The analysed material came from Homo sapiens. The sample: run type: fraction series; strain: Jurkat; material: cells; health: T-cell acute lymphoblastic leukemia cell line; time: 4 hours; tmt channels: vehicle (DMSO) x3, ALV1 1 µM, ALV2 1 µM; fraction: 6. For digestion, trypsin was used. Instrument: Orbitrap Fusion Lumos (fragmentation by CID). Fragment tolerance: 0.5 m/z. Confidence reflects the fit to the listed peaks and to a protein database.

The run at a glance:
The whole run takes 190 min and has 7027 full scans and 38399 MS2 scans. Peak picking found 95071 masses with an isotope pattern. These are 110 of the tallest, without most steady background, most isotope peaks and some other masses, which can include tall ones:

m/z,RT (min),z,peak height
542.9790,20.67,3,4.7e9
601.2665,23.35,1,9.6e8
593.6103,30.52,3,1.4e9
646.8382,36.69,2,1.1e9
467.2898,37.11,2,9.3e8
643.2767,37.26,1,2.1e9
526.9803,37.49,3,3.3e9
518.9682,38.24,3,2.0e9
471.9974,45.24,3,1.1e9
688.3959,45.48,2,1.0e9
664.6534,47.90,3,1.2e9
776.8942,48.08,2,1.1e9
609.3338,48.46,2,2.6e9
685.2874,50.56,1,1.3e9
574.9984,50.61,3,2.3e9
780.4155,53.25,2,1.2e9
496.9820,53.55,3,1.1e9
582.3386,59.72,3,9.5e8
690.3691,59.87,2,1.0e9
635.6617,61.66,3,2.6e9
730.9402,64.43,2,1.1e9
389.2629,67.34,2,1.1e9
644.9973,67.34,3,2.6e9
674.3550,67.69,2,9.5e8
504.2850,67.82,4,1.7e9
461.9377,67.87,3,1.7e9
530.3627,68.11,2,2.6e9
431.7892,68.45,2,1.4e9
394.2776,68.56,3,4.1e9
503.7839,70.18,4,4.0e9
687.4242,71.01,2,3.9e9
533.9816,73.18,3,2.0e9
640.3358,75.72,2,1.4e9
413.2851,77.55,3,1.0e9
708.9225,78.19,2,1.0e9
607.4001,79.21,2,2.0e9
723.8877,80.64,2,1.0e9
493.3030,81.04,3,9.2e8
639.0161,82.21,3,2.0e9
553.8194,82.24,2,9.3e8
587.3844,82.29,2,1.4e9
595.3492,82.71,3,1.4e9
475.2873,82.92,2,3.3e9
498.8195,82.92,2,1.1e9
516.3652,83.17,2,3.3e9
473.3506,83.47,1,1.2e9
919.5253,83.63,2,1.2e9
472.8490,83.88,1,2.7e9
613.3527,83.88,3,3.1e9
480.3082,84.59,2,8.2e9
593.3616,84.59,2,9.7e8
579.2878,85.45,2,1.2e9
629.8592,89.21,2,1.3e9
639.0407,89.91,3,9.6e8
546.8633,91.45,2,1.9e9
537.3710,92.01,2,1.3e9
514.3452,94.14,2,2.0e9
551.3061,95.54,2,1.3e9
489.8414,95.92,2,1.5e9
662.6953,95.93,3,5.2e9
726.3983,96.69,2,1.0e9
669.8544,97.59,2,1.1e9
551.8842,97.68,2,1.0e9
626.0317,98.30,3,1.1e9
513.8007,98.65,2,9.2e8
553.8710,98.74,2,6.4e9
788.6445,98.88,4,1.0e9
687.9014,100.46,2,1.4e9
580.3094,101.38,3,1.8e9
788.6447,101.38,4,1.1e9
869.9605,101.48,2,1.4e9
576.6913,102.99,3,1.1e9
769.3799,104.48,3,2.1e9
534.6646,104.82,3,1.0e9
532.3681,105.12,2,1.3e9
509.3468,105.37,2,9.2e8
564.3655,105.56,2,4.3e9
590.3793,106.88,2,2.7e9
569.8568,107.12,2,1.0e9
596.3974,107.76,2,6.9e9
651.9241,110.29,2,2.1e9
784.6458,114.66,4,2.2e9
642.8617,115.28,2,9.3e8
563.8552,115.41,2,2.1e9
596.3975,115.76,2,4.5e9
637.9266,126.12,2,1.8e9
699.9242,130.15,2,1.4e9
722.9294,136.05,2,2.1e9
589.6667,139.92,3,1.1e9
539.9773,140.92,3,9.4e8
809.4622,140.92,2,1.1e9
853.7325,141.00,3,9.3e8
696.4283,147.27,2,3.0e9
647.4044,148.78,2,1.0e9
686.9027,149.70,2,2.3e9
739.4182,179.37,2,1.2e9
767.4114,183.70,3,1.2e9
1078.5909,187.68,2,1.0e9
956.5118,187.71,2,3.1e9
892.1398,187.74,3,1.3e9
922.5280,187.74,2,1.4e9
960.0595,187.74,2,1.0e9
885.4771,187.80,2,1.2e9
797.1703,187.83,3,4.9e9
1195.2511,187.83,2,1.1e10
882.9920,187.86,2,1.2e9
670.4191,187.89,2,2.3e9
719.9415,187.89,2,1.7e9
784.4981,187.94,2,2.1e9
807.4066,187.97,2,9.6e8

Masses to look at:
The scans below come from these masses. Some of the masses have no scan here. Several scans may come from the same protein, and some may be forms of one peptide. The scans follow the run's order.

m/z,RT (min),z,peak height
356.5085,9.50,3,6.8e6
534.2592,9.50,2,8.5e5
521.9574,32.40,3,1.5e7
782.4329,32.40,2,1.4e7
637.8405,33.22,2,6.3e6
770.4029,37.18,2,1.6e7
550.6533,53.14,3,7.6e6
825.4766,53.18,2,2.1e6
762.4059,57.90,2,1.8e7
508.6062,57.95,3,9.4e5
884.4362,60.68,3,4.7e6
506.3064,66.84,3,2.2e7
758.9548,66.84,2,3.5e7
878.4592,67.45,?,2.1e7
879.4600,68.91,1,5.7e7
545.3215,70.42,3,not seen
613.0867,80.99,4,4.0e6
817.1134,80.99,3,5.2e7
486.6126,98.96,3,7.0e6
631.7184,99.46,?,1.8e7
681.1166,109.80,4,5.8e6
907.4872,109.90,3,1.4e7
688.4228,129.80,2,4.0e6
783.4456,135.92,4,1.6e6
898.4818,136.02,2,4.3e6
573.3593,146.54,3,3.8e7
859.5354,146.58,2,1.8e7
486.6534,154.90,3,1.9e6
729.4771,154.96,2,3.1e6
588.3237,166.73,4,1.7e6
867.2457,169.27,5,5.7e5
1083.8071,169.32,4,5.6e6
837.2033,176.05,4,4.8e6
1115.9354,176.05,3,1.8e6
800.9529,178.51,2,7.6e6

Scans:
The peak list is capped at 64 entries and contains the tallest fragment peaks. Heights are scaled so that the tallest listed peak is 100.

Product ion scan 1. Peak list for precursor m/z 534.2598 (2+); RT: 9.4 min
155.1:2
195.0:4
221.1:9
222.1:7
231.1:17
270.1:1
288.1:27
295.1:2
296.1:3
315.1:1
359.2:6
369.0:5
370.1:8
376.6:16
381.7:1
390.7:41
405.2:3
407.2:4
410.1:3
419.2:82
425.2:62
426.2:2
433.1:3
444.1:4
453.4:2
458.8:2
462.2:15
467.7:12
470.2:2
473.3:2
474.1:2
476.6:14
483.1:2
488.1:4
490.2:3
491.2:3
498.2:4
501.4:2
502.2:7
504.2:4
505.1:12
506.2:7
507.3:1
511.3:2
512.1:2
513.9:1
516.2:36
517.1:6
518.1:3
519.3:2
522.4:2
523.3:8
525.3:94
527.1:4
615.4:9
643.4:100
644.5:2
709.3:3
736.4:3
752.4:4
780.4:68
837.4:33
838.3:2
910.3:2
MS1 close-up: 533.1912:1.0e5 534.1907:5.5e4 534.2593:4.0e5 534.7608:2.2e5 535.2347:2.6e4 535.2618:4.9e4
Labelled peaks:
231.1 y2+
288.1 y3+
425.2 y4+
709.3 y6+
359.2 b1+
643.4 b3+
780.4 b4+
390.7 b4++
837.4 b5+
419.2 b5++
467.7 b6++
407.2 y4-H2O+
615.4 a3+
752.4 a4+
525.3 precursor-H2O++
426.2 y4+ iso1
644.5 b3+ iso1
838.3 b5+ iso1
Possible identities:
* [TMT6plex]-EFHHGPD (0.99)
Protein: Endoplasmic reticulum resident protein 44 (ERP44, Q9BS26)

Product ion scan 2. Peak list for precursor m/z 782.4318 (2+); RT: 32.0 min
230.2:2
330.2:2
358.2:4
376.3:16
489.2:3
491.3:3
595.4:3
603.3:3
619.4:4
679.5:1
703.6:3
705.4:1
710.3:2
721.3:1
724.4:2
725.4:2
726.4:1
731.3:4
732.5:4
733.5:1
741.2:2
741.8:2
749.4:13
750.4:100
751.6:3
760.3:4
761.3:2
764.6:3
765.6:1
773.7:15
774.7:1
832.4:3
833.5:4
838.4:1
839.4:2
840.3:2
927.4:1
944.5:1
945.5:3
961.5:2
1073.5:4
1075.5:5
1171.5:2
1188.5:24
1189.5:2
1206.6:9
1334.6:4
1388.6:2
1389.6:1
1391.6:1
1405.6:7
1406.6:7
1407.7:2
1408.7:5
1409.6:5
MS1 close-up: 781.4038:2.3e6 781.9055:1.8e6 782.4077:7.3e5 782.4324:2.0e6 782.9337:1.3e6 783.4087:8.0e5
Labelled peaks:
376.3 y1+
491.3 y2+
619.4 y3+
732.5 y4+
833.5 y5+
1075.5 y7+
1206.6 y8+
489.2 b2+
603.3 b3+
731.3 b4+
832.4 b5+
945.5 b6+
1073.5 b7+
1188.5 b8+
927.4 b6-H2O+
1171.5 b8-NH3+
330.2 a1+
773.7 precursor-H2O++
733.5 y4+ iso1
Possible identities:
* [TMT6plex]-QMNQTLQDK[TMT6plex] (0.99)
Protein: Golgin subfamily B member 1 (GOLGB1, Q14789)

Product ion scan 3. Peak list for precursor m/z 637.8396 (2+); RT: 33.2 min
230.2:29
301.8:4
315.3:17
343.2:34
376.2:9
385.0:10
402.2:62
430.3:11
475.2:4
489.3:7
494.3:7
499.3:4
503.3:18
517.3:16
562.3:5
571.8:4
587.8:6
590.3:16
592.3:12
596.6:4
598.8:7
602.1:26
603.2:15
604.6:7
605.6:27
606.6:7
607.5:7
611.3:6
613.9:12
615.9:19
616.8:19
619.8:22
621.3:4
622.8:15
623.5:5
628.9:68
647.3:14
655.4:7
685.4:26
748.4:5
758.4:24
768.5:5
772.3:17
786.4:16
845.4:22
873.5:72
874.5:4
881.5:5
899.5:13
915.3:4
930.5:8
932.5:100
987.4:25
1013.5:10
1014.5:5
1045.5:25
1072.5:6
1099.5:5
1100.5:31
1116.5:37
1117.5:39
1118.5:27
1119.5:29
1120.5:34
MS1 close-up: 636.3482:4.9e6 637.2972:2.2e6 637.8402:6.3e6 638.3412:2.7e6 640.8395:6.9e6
Labelled peaks:
402.2 y4+
685.4 y7+
772.3 y8+
932.5 y9+
343.2 b1+
503.3 b2+
590.3 b3+
647.3 b4+
873.5 b6+
930.5 b7+
987.4 b8+
1100.5 b9+
611.3 y6-NH3+
915.3 y9-NH3+
315.3 a1+
475.2 a2+
562.3 a3+
628.9 precursor-H2O++
874.5 b6+ iso1
Possible identities:
* [TMT6plex]-LC[Carbamidomethyl]SGPEGGLR (0.99)
Protein: Zinc finger ZZ-type and EF-hand domain-containing protein 1 (ZZEF1, O43149)

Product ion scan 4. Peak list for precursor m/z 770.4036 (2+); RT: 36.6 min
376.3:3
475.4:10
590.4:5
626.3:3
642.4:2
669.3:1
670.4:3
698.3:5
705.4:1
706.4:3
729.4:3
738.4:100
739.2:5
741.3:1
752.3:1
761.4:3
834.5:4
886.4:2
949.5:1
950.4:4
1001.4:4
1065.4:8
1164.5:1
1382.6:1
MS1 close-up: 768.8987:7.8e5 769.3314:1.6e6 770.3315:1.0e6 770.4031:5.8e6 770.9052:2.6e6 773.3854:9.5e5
Labelled peaks:
376.3 y1+
475.4 y2+
590.4 y3+
705.4 y4+
834.5 y5+
949.5 y6+
706.4 b4+
950.4 b6+
1065.4 b7+
1164.5 b8+
761.4 precursor-H2O++
Possible identities:
* [TMT6plex]-TM[Oxidation]LDEDDVK[TMT6plex] (0.99)
Protein: ATP-dependent RNA helicase DHX8 (DHX8, Q14562)

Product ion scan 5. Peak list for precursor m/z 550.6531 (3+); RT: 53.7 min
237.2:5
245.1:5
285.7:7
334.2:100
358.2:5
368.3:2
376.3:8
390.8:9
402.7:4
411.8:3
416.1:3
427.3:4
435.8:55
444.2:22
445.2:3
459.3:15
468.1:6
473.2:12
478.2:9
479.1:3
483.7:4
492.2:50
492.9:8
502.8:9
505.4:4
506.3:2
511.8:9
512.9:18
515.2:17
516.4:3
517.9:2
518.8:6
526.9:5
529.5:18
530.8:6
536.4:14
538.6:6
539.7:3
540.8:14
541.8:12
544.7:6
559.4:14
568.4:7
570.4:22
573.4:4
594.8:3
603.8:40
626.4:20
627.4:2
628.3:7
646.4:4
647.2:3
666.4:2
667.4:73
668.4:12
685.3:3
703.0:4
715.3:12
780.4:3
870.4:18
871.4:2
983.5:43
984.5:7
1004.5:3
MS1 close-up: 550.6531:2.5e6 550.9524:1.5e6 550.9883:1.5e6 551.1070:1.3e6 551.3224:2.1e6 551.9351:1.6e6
Labelled peaks:
376.3 y1+
473.2 y2+
570.4 y3+
285.7 y3++
667.4 y4+
334.2 y4++
780.4 y5+
390.8 y5++
512.9 y7++
626.4 b4+
870.4 b6+
435.8 b6++
983.5 b7+
492.2 b7++
540.8 b8++
627.4 b4+ iso1
668.4 y4+ iso1
871.4 b6+ iso1
984.5 b7+ iso1
Possible identities:
* [TMT6plex]-NPNAPM[Oxidation]LPPPK[TMT6plex] (0.99)
Protein: U2 snRNP-associated SURP motif-containing protein (U2SURP, O15042)

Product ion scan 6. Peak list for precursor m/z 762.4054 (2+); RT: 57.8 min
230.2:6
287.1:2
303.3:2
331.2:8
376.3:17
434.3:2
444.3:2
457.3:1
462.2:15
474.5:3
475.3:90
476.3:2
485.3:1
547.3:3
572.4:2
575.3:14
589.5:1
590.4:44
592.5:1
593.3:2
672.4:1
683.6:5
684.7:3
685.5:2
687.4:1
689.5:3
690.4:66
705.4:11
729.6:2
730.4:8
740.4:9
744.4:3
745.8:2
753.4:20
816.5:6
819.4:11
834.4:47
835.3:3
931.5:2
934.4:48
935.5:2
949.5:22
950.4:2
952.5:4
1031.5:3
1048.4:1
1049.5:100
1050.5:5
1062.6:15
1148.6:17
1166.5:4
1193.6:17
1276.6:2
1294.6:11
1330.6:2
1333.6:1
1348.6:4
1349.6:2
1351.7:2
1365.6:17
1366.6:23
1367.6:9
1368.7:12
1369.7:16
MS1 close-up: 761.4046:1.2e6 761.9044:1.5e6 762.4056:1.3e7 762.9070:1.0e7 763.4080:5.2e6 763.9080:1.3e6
Relative to scan 4, the neutral mass is about 16.00 Da lighter. Shared peaks include that scan's y1+, y2+, y3+, y4+, y5+ and y6+. Moved by the same mass: that scan's b4+ to 690.4, b6+ to 934.4, b7+ to 1049.5, b8+ to 1148.6.
Labelled peaks:
376.3 y1+
475.3 y2+
590.4 y3+
705.4 y4+
834.4 y5+
949.5 y6+
1062.6 y7+
1193.6 y8+
331.2 b1+
462.2 b2+
575.3 b3+
690.4 b4+
819.4 b5+
934.4 b6+
1049.5 b7+
1148.6 b8+
687.4 y4-H2O+
816.5 y5-H2O+
931.5 y6-H2O+
444.3 b2-H2O+
672.4 b4-H2O+
1031.5 b7-H2O+
303.3 a1+
434.3 a2+
547.3 a3+
753.4 precursor-H2O++
476.3 y2+ iso1
835.3 y5+ iso1
935.5 b6+ iso1
950.4 y6+ iso1
1050.5 b7+ iso1
Possible identities:
* [TMT6plex]-TMLDEDDVK[TMT6plex] (0.99)
Protein: ATP-dependent RNA helicase DHX8 (DHX8, Q14562)

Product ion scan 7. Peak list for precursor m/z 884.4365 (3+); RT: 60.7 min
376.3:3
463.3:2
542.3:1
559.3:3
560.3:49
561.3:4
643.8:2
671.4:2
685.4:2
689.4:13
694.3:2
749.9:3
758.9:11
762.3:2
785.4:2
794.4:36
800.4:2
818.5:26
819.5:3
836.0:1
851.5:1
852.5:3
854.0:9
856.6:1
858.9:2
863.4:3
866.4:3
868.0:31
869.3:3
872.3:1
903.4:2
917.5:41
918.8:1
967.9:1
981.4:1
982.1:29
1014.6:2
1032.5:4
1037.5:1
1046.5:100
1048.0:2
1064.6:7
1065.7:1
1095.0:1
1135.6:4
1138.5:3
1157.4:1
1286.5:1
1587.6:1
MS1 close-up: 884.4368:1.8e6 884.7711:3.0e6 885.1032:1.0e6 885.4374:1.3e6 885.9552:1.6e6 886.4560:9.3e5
Labelled peaks:
376.3 y1+
560.3 y3+
689.4 y4+
818.5 y5+
917.5 y6+
1064.6 y7+
1135.6 y8+
758.9 b11++
794.4 b12++
868.0 b13++
982.1 b15++
1046.5 b16++
1138.5 b18++
671.4 y4-H2O+
800.4 y5-H2O+
749.9 b11-H2O++
785.4 b12-H2O++
561.3 y3+ iso1
819.5 y5+ iso1
1065.7 y7+ iso1
Possible identities:
* [TMT6plex]-LHGM[Oxidation]SEEQETEAFVEEPSK[TMT6plex] (0.98)
Protein: U2 snRNP-associated SURP motif-containing protein (U2SURP, O15042)

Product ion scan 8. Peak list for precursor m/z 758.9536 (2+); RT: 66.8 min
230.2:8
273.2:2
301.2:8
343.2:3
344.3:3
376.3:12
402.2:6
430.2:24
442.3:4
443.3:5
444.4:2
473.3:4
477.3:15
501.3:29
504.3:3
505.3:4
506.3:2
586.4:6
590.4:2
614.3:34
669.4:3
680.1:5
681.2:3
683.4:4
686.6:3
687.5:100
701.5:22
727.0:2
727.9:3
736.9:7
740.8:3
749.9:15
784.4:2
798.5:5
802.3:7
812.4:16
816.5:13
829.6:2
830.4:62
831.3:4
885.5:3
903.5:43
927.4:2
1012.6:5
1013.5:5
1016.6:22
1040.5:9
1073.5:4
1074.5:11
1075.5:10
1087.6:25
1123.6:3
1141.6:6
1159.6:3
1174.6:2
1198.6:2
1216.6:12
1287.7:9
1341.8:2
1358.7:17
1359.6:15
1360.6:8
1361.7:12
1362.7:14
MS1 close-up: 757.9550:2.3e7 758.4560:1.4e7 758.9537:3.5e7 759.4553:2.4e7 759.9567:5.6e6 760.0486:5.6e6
Labelled peaks:
376.3 y1+
477.3 y2+
590.4 y3+
687.5 y4+
816.5 y5+
903.5 y6+
1016.6 y7+
1087.6 y8+
1216.6 y9+
301.2 b1+
430.2 b2+
501.3 b3+
614.3 b4+
701.5 b5+
830.4 b6+
927.4 b7+
1040.5 b8+
1141.6 b9+
669.4 y4-H2O+
798.5 y5-H2O+
885.5 y6-H2O+
443.3 y6-H2O++
1198.6 y9-H2O+
683.4 b5-H2O+
812.4 b6-H2O+
1123.6 b9-H2O+
273.2 a1+
402.2 a2+
473.3 a3+
586.4 a4+
802.3 a6+
1012.6 a8+
749.9 precursor-H2O++
831.3 b6+ iso1
Possible identities:
* [TMT6plex]-AEALSEPLTK[TMT6plex] (0.99)
Protein: Calpain-7 (CAPN7, Q9Y6W3)

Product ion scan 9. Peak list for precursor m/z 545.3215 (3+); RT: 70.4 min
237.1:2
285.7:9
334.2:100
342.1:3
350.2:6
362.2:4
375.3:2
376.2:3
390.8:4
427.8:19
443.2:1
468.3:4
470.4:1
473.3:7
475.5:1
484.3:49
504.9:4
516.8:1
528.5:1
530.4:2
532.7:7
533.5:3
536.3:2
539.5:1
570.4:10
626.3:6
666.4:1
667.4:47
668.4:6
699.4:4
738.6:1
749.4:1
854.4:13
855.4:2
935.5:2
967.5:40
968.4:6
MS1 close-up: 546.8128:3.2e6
Compared with scan 5, this peptide measures about 15.99 Da lighter. The peaks in common include scan 5's b4+, y1+, y2+, y3+, y3++, y4+, y4++ and y5++. Shifted by that mass, divided by the ion's charge: scan 5's b6+ to 854.4, b6++ to 427.8, b7+ to 967.5, b7++ to 484.3, b8++ to 532.7.
Labelled peaks:
376.2 y1+
473.3 y2+
570.4 y3+
285.7 y3++
667.4 y4+
334.2 y4++
390.8 y5++
504.9 y7++
626.3 b4+
362.2 b5++
854.4 b6+
427.8 b6++
967.5 b7+
484.3 b7++
532.7 b8++
668.4 y4+ iso1
855.4 b6+ iso1
968.4 b7+ iso1
Possible identities:
* [TMT6plex]-NPNAPMLPPPK[TMT6plex] (0.99)
Protein: U2 snRNP-associated SURP motif-containing protein (U2SURP, O15042)

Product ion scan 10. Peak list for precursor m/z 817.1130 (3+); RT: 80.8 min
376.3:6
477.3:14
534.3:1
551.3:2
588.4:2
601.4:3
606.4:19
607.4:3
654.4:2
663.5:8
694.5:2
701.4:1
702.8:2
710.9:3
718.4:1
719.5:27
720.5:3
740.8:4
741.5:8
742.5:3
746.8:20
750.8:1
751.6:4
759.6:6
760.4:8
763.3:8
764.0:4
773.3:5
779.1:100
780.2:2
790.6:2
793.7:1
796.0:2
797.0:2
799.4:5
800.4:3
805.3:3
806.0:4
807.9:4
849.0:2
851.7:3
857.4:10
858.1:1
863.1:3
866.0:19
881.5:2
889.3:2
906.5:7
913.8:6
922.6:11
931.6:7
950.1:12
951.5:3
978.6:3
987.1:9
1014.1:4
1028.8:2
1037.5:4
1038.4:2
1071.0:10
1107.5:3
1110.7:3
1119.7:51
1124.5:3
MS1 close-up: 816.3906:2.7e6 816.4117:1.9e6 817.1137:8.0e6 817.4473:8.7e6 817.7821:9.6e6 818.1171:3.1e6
Labelled peaks:
376.3 y1+
477.3 y2+
606.4 y3+
719.5 y4+
931.6 y6+
663.5 y10++
741.5 y11++
806.0 y12++
863.1 y13++
906.5 y14++
950.1 y15++
1014.1 y16++
1071.0 y17++
1119.7 y18++
746.8 y18+++
779.1 y19+++
551.3 b5+
1124.5 b10+
866.0 b16++
922.6 b17++
987.1 b18++
1037.5 b19++
588.4 y3-H2O+
951.5 b9-NH3+
1107.5 b10-NH3+
857.4 b16-H2O++ or b16-NH3++
607.4 y3+ iso1
720.5 y4+ iso1
Possible identities:
* NPPNQSSNERPPSLLVIETK[TMT6plex] (0.99)
Protein: U2 snRNP-associated SURP motif-containing protein (U2SURP, O15042)

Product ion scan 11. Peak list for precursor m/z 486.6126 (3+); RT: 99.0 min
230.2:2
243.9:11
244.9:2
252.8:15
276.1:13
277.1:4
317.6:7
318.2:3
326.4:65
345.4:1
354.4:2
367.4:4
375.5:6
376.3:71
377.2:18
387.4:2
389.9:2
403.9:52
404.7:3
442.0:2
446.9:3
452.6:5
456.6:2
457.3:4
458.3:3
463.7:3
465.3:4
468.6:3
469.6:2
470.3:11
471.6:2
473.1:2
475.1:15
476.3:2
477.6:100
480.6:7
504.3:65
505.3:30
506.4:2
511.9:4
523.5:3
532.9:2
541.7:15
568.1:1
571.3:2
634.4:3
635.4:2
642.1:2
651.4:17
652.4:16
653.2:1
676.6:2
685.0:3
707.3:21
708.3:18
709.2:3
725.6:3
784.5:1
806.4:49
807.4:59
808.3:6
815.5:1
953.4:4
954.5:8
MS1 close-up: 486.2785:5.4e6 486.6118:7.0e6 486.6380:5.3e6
Labelled peaks:
376.3 y1+
504.3 y2+
252.8 y2++
954.5 b5+
477.6 b5++
326.4 b3++ or y3++
403.9 b4++ or y4++
541.7 y6++ or b6++
651.4 y3+ or b3+
807.4 y4+ or b4+
Possible identities:
* [TMT6plex]-FHHRM[Oxidation]QK[TMT6plex] (0.60)
Protein: Putative disintegrin and metalloproteinase domain-containing protein 5 (ADAM5, Q6NVV9), if the peptide is right

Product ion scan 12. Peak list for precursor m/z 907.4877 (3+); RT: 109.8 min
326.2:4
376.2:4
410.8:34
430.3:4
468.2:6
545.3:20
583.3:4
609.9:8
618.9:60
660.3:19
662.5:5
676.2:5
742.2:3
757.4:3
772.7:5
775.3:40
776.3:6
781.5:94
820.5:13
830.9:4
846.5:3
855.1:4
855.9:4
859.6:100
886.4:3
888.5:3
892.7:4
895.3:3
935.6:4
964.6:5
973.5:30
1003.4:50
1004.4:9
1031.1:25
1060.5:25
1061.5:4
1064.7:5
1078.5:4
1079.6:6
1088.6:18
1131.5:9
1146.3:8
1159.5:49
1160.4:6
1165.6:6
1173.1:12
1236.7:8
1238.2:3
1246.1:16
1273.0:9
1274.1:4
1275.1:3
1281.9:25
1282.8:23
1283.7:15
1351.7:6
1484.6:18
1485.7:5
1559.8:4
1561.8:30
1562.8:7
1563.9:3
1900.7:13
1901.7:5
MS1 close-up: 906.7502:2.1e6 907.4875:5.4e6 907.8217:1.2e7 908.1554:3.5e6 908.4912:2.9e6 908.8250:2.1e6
Labelled peaks:
376.2 y1+
820.5 y3+
410.8 y3++
935.6 y4+
468.2 y4++
1165.6 y6+
583.3 y6++
1236.7 y7+
618.9 y7++
1351.7 y8+
1561.8 y10+
781.5 y10++
830.9 y11++
859.6 y12++
973.5 y14++
1031.1 y15++
1088.6 y16++
1146.3 y17++
430.3 b2+
545.3 b3+
660.3 b4+
775.3 b5+
888.5 b6+
1003.4 b7+
1060.5 b8+
1159.5 b9+
1484.6 b12+
1900.7 b16+
1173.1 b18++
964.6 y14-H2O++
1079.6 y16-H2O++
757.4 b5-H2O+
1131.5 a9+
776.3 b5+ iso1
1004.4 b7+ iso1
1061.5 b8+ iso1
1160.4 b9+ iso1
1485.7 b12+ iso1
1562.8 y10+ iso1
1901.7 b16+ iso1
Possible identities:
* [TMT6plex]-SLDDDLDGVPLDATEDSK[TMT6plex]K[TMT6plex] (0.99)
Protein: U2 snRNP-associated SURP motif-containing protein (U2SURP, O15042)

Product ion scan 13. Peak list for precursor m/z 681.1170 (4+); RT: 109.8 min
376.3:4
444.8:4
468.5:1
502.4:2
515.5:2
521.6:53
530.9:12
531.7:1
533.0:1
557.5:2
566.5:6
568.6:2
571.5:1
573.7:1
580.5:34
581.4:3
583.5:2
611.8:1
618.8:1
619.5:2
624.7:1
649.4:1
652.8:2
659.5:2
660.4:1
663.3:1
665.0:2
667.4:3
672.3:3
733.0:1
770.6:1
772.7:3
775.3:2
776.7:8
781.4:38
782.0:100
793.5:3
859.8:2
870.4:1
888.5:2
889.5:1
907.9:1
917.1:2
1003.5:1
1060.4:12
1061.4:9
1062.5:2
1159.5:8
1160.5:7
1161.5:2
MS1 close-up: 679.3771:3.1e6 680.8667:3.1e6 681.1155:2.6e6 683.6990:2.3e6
Labelled peaks:
376.3 y1+
583.5 y6++
781.4 y10++
521.6 y10+++
859.8 y12++
775.3 b5+
1060.4 b8+
530.9 b8++
1159.5 b9+
580.5 b9++
1061.4 b8+ iso1
1160.5 b9+ iso1
Possible identities:
* [TMT6plex]-SLDDDLDGVPLDATEDSK[TMT6plex]K[TMT6plex] isolated at M+1 (0.99)
Protein: U2 snRNP-associated SURP motif-containing protein (U2SURP, O15042)

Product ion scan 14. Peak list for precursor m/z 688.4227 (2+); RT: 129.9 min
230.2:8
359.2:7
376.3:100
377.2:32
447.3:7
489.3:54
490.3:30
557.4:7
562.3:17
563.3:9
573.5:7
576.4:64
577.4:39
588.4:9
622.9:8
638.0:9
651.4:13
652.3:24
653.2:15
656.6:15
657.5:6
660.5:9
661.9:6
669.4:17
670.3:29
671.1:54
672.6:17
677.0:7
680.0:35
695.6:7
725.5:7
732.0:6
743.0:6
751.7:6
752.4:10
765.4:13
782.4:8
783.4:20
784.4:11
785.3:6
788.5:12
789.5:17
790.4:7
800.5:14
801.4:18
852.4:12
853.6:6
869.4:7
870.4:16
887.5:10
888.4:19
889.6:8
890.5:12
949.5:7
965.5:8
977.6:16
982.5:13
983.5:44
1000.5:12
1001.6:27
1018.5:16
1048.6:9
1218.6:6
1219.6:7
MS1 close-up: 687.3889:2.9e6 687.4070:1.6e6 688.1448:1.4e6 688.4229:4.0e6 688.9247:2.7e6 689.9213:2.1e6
Labelled peaks:
376.3 y1+
489.3 y2+
576.4 y3+
788.5 y5+
638.0 y10++
588.4 b6+
800.5 b8+
887.5 b9+
1000.5 b10+
359.2 y1-NH3+
669.4 b7-H2O+
670.3 b7-NH3+
782.4 b8-H2O+
783.4 b8-NH3+
869.4 b9-H2O+
870.4 b9-NH3+
982.5 b10-H2O+
983.5 b10-NH3+
377.2 y1+ iso1
784.4 b8-NH3+ iso1
Possible identities:
* TNLASTVLSLK[TMT6plex] (0.99)
Protein: ATP-dependent RNA helicase DHX8 (DHX8, Q14562)

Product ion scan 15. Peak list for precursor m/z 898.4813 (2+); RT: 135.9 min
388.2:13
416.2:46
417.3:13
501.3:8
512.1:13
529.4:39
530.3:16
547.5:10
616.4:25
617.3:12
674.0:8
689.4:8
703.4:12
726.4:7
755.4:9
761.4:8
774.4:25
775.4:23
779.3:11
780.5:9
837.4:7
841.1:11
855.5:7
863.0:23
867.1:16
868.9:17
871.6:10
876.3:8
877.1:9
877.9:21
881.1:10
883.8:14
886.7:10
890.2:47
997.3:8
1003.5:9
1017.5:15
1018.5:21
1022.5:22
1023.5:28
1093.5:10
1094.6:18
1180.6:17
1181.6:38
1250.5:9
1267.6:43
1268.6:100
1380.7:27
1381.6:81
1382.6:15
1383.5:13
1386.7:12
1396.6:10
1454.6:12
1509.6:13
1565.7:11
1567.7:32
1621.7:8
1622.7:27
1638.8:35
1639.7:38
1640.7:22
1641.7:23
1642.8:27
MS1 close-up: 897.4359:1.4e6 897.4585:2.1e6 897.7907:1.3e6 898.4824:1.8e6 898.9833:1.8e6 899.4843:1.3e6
Labelled peaks:
703.4 y6+
774.4 y7+
1017.5 y9+
1267.6 y11+
1380.7 y12+
416.2 b1+
779.3 b4+
1022.5 b6+
1093.5 b7+
1621.7 b12+
761.4 b4-H2O+
876.3 b5-NH3+
388.2 a1+
501.3 a2+
529.4 y4+ or b2+
616.4 y5+ or b3+
1180.6 y10+ or b8+
417.3 b1+ iso1
Possible identities:
* [TMT6plex]-WISYNEASSQLLR (0.99)
Protein: Protein THEM6 (THEM6, Q8WUY1)

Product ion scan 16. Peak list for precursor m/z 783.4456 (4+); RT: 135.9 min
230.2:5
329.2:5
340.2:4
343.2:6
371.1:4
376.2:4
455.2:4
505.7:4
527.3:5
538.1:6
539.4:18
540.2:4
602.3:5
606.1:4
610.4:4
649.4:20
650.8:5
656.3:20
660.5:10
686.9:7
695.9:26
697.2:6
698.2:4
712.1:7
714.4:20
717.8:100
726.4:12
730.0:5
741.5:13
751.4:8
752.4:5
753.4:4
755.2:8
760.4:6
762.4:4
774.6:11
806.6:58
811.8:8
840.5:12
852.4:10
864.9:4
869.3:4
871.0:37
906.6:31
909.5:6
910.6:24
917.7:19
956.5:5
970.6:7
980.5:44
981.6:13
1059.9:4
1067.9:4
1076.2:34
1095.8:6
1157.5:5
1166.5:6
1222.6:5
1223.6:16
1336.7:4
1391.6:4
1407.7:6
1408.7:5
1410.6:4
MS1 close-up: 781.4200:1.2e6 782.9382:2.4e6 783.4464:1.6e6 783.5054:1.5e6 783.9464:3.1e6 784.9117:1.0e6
Labelled peaks:
376.2 y1+
602.3 y3+
806.6 y10++
871.0 y11++
906.6 y12++
970.6 y13++
1076.2 y15++
717.8 y15+++
741.5 y16+++
329.2 b1+
539.4 b3+
909.5 b7+
980.5 b8+
660.5 b11++
695.9 b12++
760.4 b13++
686.9 b12-H2O++
751.4 b13-H2O++
540.2 b3+ iso1
981.6 b8+ iso1
Possible identities:
* [TMT6plex]-VPLPSADAPNQAEPDVLVEK[TMT6plex]PEK[TMT6plex] (0.99)
Protein: PDZ domain-containing protein 8 (PDZD8, Q8NEN9)

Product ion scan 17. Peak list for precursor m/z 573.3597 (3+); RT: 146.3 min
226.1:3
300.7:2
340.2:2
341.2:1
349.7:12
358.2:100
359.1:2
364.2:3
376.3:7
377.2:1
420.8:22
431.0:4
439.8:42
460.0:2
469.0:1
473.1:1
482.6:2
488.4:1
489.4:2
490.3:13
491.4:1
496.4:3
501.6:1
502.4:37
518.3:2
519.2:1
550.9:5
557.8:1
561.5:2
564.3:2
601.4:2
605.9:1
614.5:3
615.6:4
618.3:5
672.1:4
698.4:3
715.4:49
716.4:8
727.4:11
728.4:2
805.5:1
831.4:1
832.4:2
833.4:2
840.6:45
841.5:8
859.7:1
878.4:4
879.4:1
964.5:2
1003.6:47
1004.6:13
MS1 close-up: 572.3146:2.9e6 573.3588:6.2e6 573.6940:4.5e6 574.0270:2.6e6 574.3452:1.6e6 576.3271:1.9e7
Labelled peaks:
376.3 y1+
490.3 y2+
618.3 y3+
715.4 y4+
878.4 y5+
439.8 y5++
496.4 y6++
614.5 b4+
727.4 b5+
364.2 b5++
840.6 b6+
420.8 b6++
1003.6 b7+
502.4 b7++
550.9 b8++
672.1 b10++
601.4 y3-NH3+
698.4 y4-NH3+
358.2 y1-H2O+ or y4++
377.2 y1+ iso1
491.4 y2+ iso1
716.4 y4+ iso1
728.4 b5+ iso1
841.5 b6+ iso1
879.4 y5+ iso1
1004.6 b7+ iso1
Possible identities:
* [TMT6plex]-LITGIIYPQNK[TMT6plex] (0.99)
Protein: Calpain-7 (CAPN7, Q9Y6W3)

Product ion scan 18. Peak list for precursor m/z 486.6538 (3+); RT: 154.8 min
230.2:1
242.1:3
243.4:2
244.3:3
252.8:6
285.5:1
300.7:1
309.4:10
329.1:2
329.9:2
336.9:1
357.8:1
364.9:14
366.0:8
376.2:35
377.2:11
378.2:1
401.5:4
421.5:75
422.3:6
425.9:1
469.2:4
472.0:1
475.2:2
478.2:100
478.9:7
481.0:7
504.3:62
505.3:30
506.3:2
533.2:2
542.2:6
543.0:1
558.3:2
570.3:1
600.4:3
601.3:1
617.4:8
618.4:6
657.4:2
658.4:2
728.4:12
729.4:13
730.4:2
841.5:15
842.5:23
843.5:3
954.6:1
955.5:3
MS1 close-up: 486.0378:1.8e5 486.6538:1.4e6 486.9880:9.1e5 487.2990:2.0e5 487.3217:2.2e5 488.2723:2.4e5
Labelled peaks:
376.2 y1+
504.3 y2+
252.8 y2++
617.4 y3+
309.4 y3++
401.5 y5++
558.3 b3+
657.4 b4+
329.1 b4++
728.4 b5+
364.9 b5++
841.5 b6+
421.5 b6++
954.6 b7+
478.2 b7++
600.4 y3-NH3+
377.2 y1+ iso1
601.3 y3-NH3+ iso1
Possible identities:
* [TMT6plex]-TNIVALLQK[TMT6plex] (0.99)
Protein: ATPase MORC2 (MORC2, Q9Y6X9)

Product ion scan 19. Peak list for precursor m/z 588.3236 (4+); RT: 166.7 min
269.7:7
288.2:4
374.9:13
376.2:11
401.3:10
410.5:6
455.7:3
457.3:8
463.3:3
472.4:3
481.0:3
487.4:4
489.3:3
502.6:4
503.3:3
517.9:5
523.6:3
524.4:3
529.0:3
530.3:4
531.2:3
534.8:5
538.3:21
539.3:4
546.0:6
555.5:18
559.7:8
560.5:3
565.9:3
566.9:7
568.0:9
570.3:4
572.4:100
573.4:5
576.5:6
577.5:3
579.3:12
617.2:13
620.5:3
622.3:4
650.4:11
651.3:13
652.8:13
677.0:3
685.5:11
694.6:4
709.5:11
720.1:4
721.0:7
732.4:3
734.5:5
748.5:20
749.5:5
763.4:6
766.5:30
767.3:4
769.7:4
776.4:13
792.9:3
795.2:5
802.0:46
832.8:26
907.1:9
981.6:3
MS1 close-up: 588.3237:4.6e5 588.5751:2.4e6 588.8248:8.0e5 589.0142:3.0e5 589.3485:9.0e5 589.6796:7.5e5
Labelled peaks:
288.2 y2+
401.3 y3+
538.3 y4+
748.5 y6+
374.9 y6++
685.5 y12++
721.0 y13++
568.0 y15+++
650.4 b3+
763.4 b4+
981.6 b6+
652.8 b9++
709.5 b10++
766.5 b11++
802.0 b12++
907.1 b14++
559.7 y10++ or b7++
617.2 y11++ or b8++
539.3 y4+ iso1
749.5 y6+ iso1
Possible identities:
* [TMT6plex]-IC[Carbamidomethyl]FLM[Oxidation]AHDALNAPLHILR (0.99)
Protein: Zinc finger ZZ-type and EF-hand domain-containing protein 1 (ZZEF1, O43149)

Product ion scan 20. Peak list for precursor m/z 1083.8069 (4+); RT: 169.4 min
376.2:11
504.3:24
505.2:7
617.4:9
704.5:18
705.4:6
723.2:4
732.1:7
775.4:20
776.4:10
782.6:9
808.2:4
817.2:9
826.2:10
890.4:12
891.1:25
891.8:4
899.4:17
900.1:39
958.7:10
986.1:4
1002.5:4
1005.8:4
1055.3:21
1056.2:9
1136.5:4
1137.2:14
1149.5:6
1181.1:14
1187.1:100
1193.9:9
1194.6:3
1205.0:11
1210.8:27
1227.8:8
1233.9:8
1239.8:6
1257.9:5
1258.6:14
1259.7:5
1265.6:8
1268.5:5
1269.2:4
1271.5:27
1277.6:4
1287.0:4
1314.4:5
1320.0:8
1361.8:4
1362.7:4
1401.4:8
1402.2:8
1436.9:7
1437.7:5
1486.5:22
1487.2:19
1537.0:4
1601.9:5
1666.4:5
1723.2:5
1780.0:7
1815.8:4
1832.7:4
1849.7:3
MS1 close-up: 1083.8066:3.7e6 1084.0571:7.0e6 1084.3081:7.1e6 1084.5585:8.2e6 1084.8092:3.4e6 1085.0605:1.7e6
Labelled peaks:
376.2 y1+
504.3 y2+
617.4 y3+
704.5 y4+
775.4 y5+
1002.5 y7+
1361.8 y10+
732.1 b11++
782.6 b12++
826.2 b13++
899.4 b14++
1055.3 b17++
1136.5 b18++
1193.9 b19++
1401.4 b23++
1436.9 b24++
1486.5 b25++
1537.0 b26++
1210.8 y20-H2O++
890.4 b14-H2O++
1277.6 b21-H2O++
505.2 y2+ iso1
705.4 y4+ iso1
776.4 y5+ iso1
Possible identities:
* [TMT6plex]-LPLQQHETASQTSFPDVYNEGTQAVTEENIASLQK[TMT6plex] (0.99)
Protein: Golgin subfamily B member 1 (GOLGB1, Q14789)

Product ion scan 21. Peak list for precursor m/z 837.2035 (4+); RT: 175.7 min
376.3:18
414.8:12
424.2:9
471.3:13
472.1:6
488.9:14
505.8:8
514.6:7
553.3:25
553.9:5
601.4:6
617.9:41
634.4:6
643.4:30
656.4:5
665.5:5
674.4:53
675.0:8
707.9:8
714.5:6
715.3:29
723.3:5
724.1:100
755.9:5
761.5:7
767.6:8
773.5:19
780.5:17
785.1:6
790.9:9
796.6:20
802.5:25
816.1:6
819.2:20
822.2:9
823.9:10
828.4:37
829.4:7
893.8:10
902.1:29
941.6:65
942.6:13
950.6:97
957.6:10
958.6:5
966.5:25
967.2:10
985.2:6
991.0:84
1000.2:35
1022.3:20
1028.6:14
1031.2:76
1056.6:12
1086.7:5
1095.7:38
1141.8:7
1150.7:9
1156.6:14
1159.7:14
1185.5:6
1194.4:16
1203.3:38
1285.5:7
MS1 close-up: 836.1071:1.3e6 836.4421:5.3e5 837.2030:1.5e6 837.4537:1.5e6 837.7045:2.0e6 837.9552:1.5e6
Labelled peaks:
376.3 y1+
488.9 y4++
553.3 y5++
617.9 y6++
674.4 y7++
724.1 y8++
780.5 y9++
902.1 y11++
966.5 y12++
1031.2 y13++
1095.7 y14++
1159.7 y15++
773.5 y15+++
1203.3 y16++
802.5 y16+++
601.4 b3+
715.3 b4+
828.4 b5+
941.6 b6+
1028.6 b7+
1156.6 b8+
1285.5 b9+
950.6 b14++
1000.2 b15++
1056.6 b16++
957.6 y12-H2O++
1086.7 y14-H2O++
1150.7 y15-H2O++
1194.4 y16-H2O++
893.8 b13++ or y11-NH3++
829.4 b5+ iso1
942.6 b6+ iso1
Possible identities:
* [TMT6plex]-ELENLLSQEEEENIVLEEENK[TMT6plex]K[TMT6plex] (0.99)
Protein: Golgin subfamily B member 1 (GOLGB1, Q14789)

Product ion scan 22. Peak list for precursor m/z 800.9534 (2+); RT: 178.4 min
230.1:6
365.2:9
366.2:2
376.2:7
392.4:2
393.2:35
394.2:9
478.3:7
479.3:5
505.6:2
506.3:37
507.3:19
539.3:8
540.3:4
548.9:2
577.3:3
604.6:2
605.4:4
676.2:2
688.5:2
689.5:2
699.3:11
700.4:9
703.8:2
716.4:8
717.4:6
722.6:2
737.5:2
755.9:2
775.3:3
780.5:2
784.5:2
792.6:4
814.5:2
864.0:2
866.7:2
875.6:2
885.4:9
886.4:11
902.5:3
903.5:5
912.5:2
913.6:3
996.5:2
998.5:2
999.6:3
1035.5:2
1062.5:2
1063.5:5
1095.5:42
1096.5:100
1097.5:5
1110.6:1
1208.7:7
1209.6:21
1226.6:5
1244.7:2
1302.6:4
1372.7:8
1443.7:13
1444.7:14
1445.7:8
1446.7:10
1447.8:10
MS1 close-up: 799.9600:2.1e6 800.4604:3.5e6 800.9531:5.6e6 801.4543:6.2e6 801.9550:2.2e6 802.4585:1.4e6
Labelled peaks:
376.2 y1+
539.3 y2+
699.3 y3+
885.4 y4+
998.5 y5+
1095.5 y6+
1208.7 y7+
393.2 b1+
506.3 b2+
716.4 b4+
902.5 b5+
365.2 a1+
478.3 a2+
394.2 b1+ iso1
Possible identities:
* [TMT6plex]-YLPLWC[Carbamidomethyl]YK[TMT6plex] (0.99)
Protein: Protein ABHD13 (ABHD13, Q7L211)

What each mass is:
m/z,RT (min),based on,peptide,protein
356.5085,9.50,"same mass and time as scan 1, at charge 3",[TMT6plex]-EFHHGPD,ERP44
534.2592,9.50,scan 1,[TMT6plex]-EFHHGPD,ERP44
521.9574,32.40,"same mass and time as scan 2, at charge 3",[TMT6plex]-QMNQTLQDK[TMT6plex],GOLGB1
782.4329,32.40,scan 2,[TMT6plex]-QMNQTLQDK[TMT6plex],GOLGB1
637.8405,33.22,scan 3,[TMT6plex]-LC[Carbamidomethyl]SGPEGGLR,ZZEF1
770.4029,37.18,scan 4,[TMT6plex]-TM[Oxidation]LDEDDVK[TMT6plex],DHX8
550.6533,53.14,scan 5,[TMT6plex]-NPNAPM[Oxidation]LPPPK[TMT6plex],U2SURP
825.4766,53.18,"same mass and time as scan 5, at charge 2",[TMT6plex]-NPNAPM[Oxidation]LPPPK[TMT6plex],U2SURP
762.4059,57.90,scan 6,[TMT6plex]-TMLDEDDVK[TMT6plex],DHX8
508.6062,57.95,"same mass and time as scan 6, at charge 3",[TMT6plex]-TMLDEDDVK[TMT6plex],DHX8
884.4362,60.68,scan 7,[TMT6plex]-LHGM[Oxidation]SEEQETEAFVEEPSK[TMT6plex],U2SURP
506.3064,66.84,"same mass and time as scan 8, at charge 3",[TMT6plex]-AEALSEPLTK[TMT6plex],CAPN7
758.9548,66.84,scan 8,[TMT6plex]-AEALSEPLTK[TMT6plex],CAPN7
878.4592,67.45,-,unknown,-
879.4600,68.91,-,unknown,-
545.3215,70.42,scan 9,[TMT6plex]-NPNAPMLPPPK[TMT6plex],U2SURP
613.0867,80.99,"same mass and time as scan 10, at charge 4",NPPNQSSNERPPSLLVIETK[TMT6plex],U2SURP
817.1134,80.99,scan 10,NPPNQSSNERPPSLLVIETK[TMT6plex],U2SURP
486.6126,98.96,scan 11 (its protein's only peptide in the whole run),[TMT6plex]-FHHRM[Oxidation]QK[TMT6plex] (uncertain),"ADAM5, if the peptide is right (rests on one peptide)"
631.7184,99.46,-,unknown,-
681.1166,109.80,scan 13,[TMT6plex]-SLDDDLDGVPLDATEDSK[TMT6plex]K[TMT6plex] isolated at M+1,U2SURP
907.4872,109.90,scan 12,[TMT6plex]-SLDDDLDGVPLDATEDSK[TMT6plex]K[TMT6plex],U2SURP
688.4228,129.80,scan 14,TNLASTVLSLK[TMT6plex],DHX8
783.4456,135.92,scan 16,[TMT6plex]-VPLPSADAPNQAEPDVLVEK[TMT6plex]PEK[TMT6plex],PDZD8
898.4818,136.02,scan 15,[TMT6plex]-WISYNEASSQLLR,THEM6
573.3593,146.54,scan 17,[TMT6plex]-LITGIIYPQNK[TMT6plex],CAPN7
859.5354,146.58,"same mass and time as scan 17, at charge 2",[TMT6plex]-LITGIIYPQNK[TMT6plex],CAPN7
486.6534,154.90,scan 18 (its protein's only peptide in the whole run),[TMT6plex]-TNIVALLQK[TMT6plex],MORC2 (rests on one peptide)
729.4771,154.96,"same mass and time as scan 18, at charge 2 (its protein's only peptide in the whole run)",[TMT6plex]-TNIVALLQK[TMT6plex],MORC2 (rests on one peptide)
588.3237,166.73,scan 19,[TMT6plex]-IC[Carbamidomethyl]FLM[Oxidation]AHDALNAPLHILR,ZZEF1
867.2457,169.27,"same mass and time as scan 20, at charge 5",[TMT6plex]-LPLQQHETASQTSFPDVYNEGTQAVTEENIASLQK[TMT6plex],GOLGB1
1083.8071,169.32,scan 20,[TMT6plex]-LPLQQHETASQTSFPDVYNEGTQAVTEENIASLQK[TMT6plex],GOLGB1
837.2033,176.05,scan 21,[TMT6plex]-ELENLLSQEEEENIVLEEENK[TMT6plex]K[TMT6plex],GOLGB1
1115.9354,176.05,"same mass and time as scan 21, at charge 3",[TMT6plex]-ELENLLSQEEEENIVLEEENK[TMT6plex]K[TMT6plex],GOLGB1
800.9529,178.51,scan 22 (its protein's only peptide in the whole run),[TMT6plex]-YLPLWC[Carbamidomethyl]YK[TMT6plex],ABHD13 (rests on one peptide)

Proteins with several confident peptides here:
- Scans 2, 20 and 21: 3 peptides of Golgin subfamily B member 1 (GOLGB1, Q14789). These scans cover residues 441-475, 1096-1104 and 2412-2433 of its 3259 residues.
- Scans 3 and 19: 2 peptides of Zinc finger ZZ-type and EF-hand domain-containing protein 1 (ZZEF1, O43149). These scans cover residues 1068-1077 and 2465-2482 of its 2961 residues.
- Scans 4, 6 and 14: 2 peptides of ATP-dependent RNA helicase DHX8 (DHX8, Q14562). These scans cover residues 132-140 and 923-933 of its 1220 residues.
- Scans 5, 7, 9, 10, 12 and 13: 4 peptides of U2 snRNP-associated SURP motif-containing protein (U2SURP, O15042). These scans cover residues 169-188, 393-403, 512-530 and 731-749 of its 1029 residues.
- Scans 8 and 17: 2 peptides of Calpain-7 (CAPN7, Q9Y6W3). These scans cover residues 147-156 and 310-320 of its 813 residues.